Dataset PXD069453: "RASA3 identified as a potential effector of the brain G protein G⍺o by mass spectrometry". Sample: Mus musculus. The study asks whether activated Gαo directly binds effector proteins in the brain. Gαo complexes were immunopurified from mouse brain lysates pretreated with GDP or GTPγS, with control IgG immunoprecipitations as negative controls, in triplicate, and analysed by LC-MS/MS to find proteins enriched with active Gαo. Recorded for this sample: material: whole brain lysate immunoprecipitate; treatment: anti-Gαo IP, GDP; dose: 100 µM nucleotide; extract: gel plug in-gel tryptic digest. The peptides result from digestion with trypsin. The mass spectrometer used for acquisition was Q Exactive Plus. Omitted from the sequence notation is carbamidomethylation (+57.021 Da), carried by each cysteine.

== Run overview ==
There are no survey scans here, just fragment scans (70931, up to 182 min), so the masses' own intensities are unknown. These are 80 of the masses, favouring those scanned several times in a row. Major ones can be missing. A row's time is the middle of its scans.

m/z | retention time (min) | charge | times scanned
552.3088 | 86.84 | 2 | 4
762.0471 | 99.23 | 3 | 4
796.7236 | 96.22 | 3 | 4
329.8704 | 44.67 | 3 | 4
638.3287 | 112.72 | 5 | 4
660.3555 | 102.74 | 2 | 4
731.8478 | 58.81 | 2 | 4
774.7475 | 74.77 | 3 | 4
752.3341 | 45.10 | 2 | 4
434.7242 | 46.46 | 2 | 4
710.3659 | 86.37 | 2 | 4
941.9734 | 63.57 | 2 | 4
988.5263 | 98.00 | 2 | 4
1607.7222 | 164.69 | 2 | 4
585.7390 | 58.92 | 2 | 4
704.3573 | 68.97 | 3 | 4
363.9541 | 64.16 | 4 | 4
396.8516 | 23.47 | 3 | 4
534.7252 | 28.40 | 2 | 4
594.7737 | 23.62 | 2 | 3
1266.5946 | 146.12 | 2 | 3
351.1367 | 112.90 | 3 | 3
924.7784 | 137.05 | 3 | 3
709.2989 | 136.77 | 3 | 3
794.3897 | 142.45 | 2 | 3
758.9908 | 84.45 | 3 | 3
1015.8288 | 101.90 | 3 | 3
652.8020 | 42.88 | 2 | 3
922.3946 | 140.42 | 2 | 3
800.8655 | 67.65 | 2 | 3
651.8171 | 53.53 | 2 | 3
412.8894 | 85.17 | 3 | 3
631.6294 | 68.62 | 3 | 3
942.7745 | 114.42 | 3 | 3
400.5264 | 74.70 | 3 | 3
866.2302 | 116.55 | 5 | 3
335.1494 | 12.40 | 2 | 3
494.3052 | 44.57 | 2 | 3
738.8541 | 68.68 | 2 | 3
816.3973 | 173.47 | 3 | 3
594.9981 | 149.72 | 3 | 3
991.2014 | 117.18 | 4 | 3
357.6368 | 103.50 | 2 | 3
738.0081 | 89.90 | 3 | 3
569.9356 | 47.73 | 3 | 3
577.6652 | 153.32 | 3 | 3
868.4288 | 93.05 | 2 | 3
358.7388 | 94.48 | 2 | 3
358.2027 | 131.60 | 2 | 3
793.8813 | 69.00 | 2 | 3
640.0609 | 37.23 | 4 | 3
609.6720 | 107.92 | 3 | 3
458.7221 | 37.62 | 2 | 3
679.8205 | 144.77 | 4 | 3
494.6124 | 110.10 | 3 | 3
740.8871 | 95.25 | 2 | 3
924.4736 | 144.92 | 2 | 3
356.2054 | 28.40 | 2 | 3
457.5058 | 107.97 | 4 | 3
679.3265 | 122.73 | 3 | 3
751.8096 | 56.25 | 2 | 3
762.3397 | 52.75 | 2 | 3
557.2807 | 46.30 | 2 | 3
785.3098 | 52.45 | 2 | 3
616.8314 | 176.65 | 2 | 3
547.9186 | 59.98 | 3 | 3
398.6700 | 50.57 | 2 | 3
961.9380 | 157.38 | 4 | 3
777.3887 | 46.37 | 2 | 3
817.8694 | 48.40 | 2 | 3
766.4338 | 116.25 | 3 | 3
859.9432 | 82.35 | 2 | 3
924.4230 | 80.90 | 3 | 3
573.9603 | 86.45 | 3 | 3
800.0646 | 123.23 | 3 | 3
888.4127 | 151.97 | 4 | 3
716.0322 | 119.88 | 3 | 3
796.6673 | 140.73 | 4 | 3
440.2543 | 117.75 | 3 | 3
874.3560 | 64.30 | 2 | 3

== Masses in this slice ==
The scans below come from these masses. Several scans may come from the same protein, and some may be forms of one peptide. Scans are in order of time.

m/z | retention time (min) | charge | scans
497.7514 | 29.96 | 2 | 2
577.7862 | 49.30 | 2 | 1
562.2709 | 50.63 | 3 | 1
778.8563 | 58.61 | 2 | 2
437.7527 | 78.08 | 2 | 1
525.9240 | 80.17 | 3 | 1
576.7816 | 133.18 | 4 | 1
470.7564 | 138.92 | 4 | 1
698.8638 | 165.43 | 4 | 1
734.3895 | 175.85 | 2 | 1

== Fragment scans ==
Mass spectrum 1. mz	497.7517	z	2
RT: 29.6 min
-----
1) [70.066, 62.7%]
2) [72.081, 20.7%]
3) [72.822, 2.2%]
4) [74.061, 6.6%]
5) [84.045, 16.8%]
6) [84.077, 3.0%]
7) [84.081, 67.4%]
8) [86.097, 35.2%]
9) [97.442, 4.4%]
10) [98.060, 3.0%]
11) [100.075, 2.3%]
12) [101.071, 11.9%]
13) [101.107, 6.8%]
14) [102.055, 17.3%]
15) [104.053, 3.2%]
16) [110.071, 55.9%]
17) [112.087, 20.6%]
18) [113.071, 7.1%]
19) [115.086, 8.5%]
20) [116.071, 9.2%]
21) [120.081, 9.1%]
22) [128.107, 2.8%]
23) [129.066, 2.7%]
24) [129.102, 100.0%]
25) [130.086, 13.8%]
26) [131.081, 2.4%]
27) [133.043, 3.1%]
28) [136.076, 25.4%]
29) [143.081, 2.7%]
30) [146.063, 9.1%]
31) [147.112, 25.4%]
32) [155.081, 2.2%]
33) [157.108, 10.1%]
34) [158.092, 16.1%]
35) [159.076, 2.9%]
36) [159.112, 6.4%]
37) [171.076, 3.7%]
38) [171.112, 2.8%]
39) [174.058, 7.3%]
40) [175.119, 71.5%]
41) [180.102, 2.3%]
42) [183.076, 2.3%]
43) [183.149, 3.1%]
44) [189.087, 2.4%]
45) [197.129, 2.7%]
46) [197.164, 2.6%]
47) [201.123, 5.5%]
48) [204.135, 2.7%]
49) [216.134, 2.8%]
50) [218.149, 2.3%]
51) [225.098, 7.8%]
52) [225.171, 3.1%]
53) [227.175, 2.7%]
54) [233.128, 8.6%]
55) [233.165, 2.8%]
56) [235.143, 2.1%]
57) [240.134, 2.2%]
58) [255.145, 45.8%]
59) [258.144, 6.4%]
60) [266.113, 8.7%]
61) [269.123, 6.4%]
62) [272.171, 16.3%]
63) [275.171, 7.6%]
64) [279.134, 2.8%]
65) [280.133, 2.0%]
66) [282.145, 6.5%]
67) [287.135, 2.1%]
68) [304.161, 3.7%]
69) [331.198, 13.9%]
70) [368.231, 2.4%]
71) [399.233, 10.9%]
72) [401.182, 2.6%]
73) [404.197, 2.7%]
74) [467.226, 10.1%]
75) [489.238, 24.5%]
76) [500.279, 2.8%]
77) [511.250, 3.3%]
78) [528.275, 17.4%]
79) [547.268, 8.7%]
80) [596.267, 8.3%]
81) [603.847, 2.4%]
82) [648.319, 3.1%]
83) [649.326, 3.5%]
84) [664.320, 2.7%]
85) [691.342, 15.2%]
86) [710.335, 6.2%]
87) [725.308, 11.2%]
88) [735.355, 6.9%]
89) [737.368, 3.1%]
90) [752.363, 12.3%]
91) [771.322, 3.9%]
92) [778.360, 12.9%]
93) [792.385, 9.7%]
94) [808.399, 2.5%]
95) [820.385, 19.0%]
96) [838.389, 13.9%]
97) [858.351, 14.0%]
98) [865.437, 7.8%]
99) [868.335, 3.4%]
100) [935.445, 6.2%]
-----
Assignment: RLEEYER (99%)
Fragment assignments:
mz,ion
175.119,y1
304.161,y2
467.226,y3
596.267,y4
725.308,y5
838.389,y6
399.233,b3
528.275,b4
691.342,b5
820.385,b6
157.108,y1-H2O
158.092,y1-NH3
287.135,y2-NH3
511.250,b4-NH3
500.279,a4
792.385,a6
489.238,prec-NH3^2
84.045,E-H2O immonium
86.097,L/I immonium
102.055,E immonium
112.087,R-NH3 immonium
136.076,Y immonium

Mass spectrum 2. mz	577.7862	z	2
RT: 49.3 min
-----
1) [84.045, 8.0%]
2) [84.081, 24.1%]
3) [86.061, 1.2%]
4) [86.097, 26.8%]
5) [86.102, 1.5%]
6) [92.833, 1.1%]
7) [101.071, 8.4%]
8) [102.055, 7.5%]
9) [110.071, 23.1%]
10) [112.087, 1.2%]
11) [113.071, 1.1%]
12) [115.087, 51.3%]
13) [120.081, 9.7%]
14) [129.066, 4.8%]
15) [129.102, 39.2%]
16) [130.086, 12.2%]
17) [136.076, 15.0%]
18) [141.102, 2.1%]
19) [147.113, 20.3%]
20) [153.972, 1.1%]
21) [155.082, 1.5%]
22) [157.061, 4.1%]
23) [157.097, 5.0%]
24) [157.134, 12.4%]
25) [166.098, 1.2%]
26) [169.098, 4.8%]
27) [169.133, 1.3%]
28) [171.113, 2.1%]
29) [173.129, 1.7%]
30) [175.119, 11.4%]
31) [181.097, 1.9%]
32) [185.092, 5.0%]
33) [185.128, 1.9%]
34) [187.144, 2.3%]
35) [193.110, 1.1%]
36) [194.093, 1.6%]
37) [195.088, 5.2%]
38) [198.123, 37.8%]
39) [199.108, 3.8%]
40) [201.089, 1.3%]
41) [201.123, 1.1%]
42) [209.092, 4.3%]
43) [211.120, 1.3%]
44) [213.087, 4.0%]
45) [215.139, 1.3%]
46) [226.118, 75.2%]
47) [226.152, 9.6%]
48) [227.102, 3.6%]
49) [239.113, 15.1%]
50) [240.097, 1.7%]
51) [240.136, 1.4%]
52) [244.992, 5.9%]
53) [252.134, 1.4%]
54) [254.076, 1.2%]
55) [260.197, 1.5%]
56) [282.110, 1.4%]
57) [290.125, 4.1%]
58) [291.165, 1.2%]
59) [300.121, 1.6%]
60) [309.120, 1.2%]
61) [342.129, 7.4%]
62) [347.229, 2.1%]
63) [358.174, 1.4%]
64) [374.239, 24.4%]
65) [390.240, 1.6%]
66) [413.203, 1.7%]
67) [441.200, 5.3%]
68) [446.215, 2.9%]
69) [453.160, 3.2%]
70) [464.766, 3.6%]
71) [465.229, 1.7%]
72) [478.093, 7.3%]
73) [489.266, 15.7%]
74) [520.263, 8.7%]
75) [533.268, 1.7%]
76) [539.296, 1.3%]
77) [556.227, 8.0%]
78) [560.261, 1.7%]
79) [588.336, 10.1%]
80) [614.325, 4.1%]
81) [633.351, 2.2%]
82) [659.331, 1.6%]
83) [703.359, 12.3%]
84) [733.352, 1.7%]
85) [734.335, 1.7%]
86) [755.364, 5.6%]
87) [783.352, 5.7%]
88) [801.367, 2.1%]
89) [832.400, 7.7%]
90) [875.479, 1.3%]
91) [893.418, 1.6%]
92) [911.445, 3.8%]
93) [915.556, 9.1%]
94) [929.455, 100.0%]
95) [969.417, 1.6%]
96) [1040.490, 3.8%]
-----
Assignment: PQPEDVDGGLK (99%)
Fragment assignments:
mz,ion
147.113,y1
260.197,y2
374.239,y4
489.266,y5
588.336,y6
703.359,y7
832.400,y8
929.455,y9
465.229,y9^2
226.118,b2
129.102,y1-H2O
130.086,y1-NH3
911.445,y9-H2O
1040.490,y10-NH3
209.092,b2-NH3
198.123,a2
171.113,internal GL
199.108,internal PE-CO
227.102,internal PE
342.129,internal PED
441.200,internal PEDV
556.227,internal PEDVD
84.045,E-H2O immonium
84.081,K-NH3 immonium
86.097,L/I immonium
101.071,Q immonium
102.055,E immonium

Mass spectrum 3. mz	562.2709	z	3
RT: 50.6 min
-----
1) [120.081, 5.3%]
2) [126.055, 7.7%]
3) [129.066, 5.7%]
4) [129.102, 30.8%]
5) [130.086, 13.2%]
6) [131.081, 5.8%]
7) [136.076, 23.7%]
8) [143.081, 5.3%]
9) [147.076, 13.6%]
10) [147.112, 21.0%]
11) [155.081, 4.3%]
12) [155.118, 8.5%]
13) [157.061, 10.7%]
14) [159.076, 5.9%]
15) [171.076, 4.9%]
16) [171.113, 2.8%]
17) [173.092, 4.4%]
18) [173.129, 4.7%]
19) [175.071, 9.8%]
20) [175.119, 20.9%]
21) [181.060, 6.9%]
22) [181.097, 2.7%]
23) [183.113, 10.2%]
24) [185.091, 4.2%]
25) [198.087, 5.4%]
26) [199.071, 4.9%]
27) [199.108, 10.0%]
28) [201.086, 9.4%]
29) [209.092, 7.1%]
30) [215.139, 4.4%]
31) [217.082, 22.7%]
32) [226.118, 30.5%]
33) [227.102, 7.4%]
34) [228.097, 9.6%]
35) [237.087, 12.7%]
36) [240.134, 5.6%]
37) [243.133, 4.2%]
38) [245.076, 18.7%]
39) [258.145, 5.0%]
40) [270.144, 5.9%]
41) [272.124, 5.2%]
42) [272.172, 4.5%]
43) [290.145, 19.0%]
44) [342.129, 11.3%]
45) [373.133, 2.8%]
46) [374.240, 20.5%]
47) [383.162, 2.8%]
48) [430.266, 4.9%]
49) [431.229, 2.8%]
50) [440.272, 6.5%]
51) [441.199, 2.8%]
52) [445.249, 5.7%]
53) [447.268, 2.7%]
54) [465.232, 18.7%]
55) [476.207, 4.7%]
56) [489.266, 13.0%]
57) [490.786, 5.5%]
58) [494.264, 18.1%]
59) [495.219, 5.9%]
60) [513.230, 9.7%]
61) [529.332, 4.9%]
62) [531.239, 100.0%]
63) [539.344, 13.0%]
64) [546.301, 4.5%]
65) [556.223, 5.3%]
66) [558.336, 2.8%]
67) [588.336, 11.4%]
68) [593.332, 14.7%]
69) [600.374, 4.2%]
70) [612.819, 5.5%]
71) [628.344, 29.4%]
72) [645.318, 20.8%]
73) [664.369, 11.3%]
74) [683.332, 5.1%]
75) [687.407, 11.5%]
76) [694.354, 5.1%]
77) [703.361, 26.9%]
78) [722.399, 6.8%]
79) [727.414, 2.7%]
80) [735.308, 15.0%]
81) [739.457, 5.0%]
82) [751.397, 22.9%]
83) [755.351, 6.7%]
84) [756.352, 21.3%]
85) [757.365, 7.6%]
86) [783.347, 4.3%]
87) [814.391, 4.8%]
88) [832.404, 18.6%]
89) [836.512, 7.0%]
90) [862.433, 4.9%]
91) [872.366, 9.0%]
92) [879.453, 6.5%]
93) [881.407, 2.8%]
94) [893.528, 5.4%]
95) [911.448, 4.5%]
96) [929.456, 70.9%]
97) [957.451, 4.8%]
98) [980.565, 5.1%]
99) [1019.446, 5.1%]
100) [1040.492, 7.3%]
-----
Against scan 2, the neutral mass is about 530.23 Da heavier. Recurring here: scan 2's y1, y4, y5, y6, y7, y8, y9 and y9^2. Moved by the same mass: that scan's b2 to 756.352 (b7 here).
Assignment: KEASDPQPEDVDGGLK (99%)
Fragment assignments:
mz,ion
147.112,y1
374.240,y4
489.266,y5
588.336,y6
703.361,y7
832.404,y8
929.456,y9
465.232,y9^2
258.145,b2
531.239,b5
756.352,b7
129.102,y1-H2O
130.086,y1-NH3
814.391,y8-H2O
911.448,y9-H2O
1040.492,y10-NH3
240.134,b2-H2O
513.230,b5-H2O
272.124,internal VDG
342.129,internal PED
441.199,internal PEDV
556.223,internal PEDVD

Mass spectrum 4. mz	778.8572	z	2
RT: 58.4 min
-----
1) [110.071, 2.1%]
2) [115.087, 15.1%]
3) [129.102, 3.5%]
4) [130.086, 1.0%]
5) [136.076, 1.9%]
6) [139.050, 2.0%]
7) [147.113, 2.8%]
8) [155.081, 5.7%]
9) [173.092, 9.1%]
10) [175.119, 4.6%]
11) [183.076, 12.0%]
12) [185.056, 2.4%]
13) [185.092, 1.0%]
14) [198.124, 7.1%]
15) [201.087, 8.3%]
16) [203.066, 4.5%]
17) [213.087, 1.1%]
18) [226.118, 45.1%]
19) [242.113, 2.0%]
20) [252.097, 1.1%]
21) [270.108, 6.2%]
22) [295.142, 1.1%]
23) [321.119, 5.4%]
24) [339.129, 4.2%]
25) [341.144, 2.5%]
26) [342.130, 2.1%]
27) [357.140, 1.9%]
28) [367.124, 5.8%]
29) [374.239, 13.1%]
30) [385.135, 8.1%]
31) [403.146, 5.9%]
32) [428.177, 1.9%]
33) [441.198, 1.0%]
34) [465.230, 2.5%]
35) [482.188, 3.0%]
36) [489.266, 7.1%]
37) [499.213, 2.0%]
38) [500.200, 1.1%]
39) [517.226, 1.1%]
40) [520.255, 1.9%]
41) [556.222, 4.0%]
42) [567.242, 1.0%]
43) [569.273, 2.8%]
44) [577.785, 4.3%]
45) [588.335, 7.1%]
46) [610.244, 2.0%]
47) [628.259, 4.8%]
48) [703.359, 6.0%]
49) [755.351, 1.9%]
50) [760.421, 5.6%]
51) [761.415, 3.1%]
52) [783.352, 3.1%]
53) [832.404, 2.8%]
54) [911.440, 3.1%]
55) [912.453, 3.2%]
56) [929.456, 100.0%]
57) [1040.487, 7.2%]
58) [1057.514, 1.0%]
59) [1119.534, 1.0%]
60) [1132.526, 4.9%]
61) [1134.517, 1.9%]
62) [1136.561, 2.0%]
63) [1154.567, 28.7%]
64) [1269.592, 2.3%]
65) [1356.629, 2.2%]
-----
Against scan 3, the neutral mass is about 128.09 Da lighter. The peaks in common include that scan's y1, y4, y5, y6, y7, y8, y9 and y9^2. Shifted by that mass: scan 3's b5 to 403.146 (b4 here), b7 to 628.259 (b6 here).
Assignment: EASDPQPEDVDGGLK (99%)
Fragment assignments:
mz,ion
147.113,y1
374.239,y4
489.266,y5
588.335,y6
703.359,y7
832.404,y8
929.456,y9
465.230,y9^2
1057.514,y10
1154.567,y11
577.785,y11^2
1269.592,y12
1356.629,y13
201.087,b2
403.146,b4
500.200,b5
628.259,b6
129.102,y1-H2O
130.086,y1-NH3
911.440,y9-H2O
1040.487,y10-NH3
520.255,y10-H2O^2
1136.561,y11-H2O
569.273,y11-NH3^2
183.076,b2-H2O
270.108,b3-H2O
385.135,b4-H2O
482.188,b5-H2O
610.244,b6-H2O
173.092,a2
185.056,internal SD-H2O
185.092,internal DP-CO
198.124,internal PQ-CO
203.066,internal SD
213.087,internal DP
226.118,internal PQ
341.144,internal DPQ
342.130,internal PED
428.177,internal SDPQ
441.198,internal PEDV
556.222,internal PEDVD
567.242,internal PQPED

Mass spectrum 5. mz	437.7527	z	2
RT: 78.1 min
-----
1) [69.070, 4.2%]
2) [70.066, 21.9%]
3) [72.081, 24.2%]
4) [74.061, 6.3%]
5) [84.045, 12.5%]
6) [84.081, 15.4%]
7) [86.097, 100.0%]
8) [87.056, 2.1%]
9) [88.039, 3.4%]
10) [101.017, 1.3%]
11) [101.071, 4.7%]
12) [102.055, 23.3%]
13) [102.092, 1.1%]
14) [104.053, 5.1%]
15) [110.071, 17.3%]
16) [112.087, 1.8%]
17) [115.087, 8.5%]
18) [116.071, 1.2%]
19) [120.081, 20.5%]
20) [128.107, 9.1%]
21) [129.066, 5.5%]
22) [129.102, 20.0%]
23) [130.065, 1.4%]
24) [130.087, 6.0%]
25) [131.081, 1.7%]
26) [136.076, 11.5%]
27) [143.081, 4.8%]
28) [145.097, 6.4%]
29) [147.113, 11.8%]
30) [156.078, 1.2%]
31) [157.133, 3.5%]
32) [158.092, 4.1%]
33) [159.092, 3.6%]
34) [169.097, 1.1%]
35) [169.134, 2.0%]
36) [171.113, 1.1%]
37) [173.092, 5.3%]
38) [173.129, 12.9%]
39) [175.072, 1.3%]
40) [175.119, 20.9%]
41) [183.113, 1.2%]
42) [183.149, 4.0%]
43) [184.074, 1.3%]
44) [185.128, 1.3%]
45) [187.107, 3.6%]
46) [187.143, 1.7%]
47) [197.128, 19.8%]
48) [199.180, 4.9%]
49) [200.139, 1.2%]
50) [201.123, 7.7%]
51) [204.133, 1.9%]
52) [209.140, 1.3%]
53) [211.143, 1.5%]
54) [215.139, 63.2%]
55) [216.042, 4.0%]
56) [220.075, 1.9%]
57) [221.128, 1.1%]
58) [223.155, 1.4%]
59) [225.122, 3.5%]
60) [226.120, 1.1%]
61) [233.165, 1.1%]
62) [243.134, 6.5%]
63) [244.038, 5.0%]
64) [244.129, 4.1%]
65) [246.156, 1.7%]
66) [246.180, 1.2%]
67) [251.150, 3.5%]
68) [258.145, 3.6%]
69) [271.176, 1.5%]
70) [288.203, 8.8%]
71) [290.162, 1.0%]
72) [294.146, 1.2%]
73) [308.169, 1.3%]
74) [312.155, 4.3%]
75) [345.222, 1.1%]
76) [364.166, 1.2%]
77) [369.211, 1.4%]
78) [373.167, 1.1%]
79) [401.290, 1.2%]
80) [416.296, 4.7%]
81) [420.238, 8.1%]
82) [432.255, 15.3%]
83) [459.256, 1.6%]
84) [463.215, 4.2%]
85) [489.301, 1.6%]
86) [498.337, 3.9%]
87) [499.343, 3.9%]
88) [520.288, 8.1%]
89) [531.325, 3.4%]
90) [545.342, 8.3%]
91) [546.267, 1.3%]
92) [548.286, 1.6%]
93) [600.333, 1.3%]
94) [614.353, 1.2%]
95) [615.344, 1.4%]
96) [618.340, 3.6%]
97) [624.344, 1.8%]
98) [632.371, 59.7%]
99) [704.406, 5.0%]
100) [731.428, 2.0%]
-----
Assignment: LSEEKIR (65%); or none of these (35%)
Fragment assignments:
mz,ion
175.119,y1
288.203,y2
416.296,y3
545.342,y4
201.123,b2
158.092,y1-NH3
271.176,y2-NH3
183.113,b2-H2O
312.155,b3-H2O
173.129,a2
84.045,E-H2O immonium
84.081,K-NH3 immonium
86.097,L/I immonium
102.055,E immonium
112.087,R-NH3 immonium

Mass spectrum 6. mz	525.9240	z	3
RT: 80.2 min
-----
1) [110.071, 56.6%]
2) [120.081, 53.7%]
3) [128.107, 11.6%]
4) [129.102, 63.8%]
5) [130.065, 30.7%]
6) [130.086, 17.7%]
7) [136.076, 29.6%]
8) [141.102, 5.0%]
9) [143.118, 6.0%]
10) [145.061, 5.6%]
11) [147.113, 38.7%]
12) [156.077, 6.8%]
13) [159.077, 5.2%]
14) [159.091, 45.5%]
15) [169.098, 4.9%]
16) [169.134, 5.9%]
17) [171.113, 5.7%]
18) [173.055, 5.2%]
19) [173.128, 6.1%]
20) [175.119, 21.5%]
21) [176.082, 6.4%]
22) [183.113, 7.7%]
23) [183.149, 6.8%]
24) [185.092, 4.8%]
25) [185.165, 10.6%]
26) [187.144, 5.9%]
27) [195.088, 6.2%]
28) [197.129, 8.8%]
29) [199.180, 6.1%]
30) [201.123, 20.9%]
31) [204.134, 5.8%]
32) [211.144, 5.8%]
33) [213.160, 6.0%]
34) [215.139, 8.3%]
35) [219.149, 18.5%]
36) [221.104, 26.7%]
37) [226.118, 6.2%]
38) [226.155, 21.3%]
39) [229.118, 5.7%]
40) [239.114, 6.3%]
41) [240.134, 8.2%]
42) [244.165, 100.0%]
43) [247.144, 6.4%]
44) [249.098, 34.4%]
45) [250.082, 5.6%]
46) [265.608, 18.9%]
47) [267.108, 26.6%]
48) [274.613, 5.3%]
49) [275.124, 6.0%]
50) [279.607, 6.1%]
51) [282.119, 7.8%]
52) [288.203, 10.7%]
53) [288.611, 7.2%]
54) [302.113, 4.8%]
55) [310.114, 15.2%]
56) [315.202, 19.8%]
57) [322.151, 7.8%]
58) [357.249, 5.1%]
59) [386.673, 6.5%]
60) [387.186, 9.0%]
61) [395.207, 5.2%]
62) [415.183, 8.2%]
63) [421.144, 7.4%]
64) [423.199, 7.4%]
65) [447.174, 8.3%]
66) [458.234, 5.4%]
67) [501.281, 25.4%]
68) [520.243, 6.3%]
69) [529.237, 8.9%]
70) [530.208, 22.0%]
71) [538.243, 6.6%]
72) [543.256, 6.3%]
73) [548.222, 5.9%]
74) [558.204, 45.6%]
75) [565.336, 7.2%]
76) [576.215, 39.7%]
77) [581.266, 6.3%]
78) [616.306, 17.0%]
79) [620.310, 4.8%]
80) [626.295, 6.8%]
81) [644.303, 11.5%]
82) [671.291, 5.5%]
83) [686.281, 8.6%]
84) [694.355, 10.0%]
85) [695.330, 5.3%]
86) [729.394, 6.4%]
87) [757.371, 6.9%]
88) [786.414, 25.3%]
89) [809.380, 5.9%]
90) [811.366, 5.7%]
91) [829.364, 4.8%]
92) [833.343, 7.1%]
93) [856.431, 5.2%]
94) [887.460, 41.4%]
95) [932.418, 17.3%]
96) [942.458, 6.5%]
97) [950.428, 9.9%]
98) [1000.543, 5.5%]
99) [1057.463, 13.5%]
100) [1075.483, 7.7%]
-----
Assignment: no peptide assigned

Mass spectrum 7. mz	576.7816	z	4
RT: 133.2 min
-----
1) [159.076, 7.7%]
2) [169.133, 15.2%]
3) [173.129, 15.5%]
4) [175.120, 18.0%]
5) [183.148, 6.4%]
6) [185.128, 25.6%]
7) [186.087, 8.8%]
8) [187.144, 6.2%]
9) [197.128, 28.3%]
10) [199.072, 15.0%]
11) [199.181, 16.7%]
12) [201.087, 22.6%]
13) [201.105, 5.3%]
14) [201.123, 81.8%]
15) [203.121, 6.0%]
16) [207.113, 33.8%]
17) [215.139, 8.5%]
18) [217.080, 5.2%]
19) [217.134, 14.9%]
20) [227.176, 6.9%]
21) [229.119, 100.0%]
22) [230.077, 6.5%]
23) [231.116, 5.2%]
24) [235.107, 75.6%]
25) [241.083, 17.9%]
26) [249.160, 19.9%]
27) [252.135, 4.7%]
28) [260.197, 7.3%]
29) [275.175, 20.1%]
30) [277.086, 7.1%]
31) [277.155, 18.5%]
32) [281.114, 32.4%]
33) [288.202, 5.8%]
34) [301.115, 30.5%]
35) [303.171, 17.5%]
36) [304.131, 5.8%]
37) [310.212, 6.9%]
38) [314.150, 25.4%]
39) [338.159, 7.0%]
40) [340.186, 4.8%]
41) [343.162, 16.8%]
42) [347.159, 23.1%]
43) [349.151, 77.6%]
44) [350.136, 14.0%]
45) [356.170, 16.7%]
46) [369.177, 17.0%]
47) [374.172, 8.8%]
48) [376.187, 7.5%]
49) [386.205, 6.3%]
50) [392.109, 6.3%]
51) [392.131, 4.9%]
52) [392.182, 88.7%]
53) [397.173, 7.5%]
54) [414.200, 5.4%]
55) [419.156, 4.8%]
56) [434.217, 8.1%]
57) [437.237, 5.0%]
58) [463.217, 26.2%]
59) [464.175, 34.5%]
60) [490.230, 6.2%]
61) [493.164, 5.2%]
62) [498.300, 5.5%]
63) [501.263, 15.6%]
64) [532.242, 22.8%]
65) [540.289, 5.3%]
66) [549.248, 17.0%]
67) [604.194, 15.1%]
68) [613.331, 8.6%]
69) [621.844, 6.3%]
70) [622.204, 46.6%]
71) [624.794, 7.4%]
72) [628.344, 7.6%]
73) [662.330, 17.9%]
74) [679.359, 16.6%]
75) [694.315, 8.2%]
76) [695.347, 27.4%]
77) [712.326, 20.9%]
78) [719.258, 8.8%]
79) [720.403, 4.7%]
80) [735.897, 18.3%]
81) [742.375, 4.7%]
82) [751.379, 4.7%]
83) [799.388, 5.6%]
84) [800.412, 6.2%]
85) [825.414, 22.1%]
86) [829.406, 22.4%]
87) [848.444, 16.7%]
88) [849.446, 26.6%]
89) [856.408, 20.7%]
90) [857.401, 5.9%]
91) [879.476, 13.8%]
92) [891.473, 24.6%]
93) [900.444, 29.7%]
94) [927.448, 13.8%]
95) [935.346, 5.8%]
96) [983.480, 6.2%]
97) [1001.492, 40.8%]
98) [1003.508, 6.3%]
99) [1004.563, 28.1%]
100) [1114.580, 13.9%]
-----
Assignment: no peptide assigned
Some peaks fit a peptide that may have been co-isolated: ALAFHPIEPVLITASEDHTLK (4+, m/z 576.32): b2 185.128, y2 260.197, y4 498.300, b5 540.289, y5 613.331, y6 742.375, y7 829.406, b8 879.476, y8 900.444, y9 1001.492, y10 1114.580

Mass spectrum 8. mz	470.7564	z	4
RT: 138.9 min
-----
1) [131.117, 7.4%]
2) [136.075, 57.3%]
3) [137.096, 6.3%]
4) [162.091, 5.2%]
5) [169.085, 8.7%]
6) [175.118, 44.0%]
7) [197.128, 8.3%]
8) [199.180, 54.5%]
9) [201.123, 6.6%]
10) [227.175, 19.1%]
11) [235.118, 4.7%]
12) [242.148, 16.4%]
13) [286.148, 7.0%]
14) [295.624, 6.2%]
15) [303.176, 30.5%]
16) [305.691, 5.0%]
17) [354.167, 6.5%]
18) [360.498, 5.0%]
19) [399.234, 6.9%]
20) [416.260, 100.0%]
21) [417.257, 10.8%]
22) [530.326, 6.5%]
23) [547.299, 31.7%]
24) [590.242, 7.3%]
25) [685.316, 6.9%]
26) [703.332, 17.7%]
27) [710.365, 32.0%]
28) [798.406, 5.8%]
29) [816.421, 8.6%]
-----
Assignment: LIPHMHSIIQYMLQR (99%)
Fragment assignments:
mz,ion
175.118,y1
303.176,y2
416.260,y3
547.299,y4
710.365,y5
227.175,b2
816.421,b7
286.148,y2-NH3
399.234,y3-NH3
798.406,b7-H2O
199.180,a2
201.123,internal SI
235.118,internal PH
242.148,internal IQ
703.332,internal PHMHSI
136.075,Y immonium

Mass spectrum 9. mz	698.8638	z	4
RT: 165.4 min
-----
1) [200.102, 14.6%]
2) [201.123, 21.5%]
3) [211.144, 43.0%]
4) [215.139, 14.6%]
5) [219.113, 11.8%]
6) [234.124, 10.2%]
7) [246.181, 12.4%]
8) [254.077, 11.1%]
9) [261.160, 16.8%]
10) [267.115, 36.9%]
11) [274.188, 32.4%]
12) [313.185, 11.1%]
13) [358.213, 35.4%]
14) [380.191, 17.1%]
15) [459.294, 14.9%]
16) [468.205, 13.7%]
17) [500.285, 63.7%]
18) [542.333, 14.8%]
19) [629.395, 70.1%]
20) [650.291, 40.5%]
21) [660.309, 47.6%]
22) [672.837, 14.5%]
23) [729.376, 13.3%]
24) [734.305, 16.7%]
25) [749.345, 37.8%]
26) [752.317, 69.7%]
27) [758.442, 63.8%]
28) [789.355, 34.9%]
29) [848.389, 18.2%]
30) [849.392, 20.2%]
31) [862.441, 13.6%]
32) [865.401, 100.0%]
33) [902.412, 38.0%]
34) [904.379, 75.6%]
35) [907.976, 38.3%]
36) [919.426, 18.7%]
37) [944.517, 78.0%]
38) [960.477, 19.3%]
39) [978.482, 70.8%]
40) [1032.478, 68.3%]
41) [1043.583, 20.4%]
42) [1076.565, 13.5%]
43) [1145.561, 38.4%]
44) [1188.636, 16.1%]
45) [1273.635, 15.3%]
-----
Assignment: (ac)-DNTIEHLLPLFLAQLKDECPEVR (30%); or none of these (70%)
Fragment assignments:
mz,ion
274.188,y2
500.285,y4
660.309,y5
789.355,y6
904.379,y7
1032.478,y8
1145.561,y9
1273.635,y10
672.837,y11^2
729.376,y12^2
907.976,y15^2
752.317,b6
865.401,b7
978.482,b8
1188.636,b10
254.077,b2-H2O
468.205,b4-H2O
734.305,b6-H2O
848.389,b7-NH3
960.477,b8-H2O
200.102,internal AQ
211.144,internal LP
215.139,internal TI
261.160,internal LF
313.185,internal LAQ
358.213,internal PLF
380.191,internal IEH
542.333,internal PLFLA

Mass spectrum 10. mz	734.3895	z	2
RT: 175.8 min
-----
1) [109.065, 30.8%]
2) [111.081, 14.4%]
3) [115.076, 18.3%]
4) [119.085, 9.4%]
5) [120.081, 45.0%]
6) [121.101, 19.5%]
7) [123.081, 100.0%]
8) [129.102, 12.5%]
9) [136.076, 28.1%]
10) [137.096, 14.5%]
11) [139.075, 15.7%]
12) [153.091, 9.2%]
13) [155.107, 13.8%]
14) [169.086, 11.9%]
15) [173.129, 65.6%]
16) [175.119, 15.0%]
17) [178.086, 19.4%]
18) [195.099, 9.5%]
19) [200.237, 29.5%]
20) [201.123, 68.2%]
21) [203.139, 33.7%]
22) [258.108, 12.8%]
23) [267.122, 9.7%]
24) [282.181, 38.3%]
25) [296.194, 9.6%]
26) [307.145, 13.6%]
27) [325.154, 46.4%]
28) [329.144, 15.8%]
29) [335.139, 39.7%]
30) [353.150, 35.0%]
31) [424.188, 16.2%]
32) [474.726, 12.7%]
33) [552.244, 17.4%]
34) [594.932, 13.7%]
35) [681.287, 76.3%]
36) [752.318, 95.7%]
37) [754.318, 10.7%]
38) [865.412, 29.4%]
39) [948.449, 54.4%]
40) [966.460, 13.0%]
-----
Assignment: (ac)-YFAQEALTVLSLA (90%)
Fragment assignments:
mz,ion
203.139,y2
353.150,b2
424.188,b3
552.244,b4
681.287,b5
752.318,b6
865.412,b7
966.460,b8
335.139,b2-H2O
948.449,b8-H2O
178.086,a1
325.154,a2
173.129,internal TV-CO
201.123,internal TV
258.108,internal QE
329.144,internal AQE
120.081,F immonium
136.076,Y immonium

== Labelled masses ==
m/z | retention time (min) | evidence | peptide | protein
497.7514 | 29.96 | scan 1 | RLEEYER | Rasal2
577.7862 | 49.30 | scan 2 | PQPEDVDGGLK | Capza1
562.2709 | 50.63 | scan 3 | KEASDPQPEDVDGGLK | Capza1
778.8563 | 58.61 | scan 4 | EASDPQPEDVDGGLK | Capza1
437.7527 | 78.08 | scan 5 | LSEEKIR (uncertain) | -
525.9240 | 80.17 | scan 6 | unknown | -
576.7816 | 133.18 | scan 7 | unknown | -
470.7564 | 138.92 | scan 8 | LIPHMHSIIQYMLQR | Tnpo2
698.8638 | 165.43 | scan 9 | (ac)-DNTIEHLLPLFLAQLKDECPEVR (only a guess) | Ppp2r1a, if the peptide is right
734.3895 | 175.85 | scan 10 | (ac)-YFAQEALTVLSLA | Ppp2r1a

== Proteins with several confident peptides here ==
- Scans 2, 3 and 4: 3 peptides of F-actin-capping protein subunit alpha-1 (Capza1, P47753). These scans cover residues 103-118 of its 286 residues.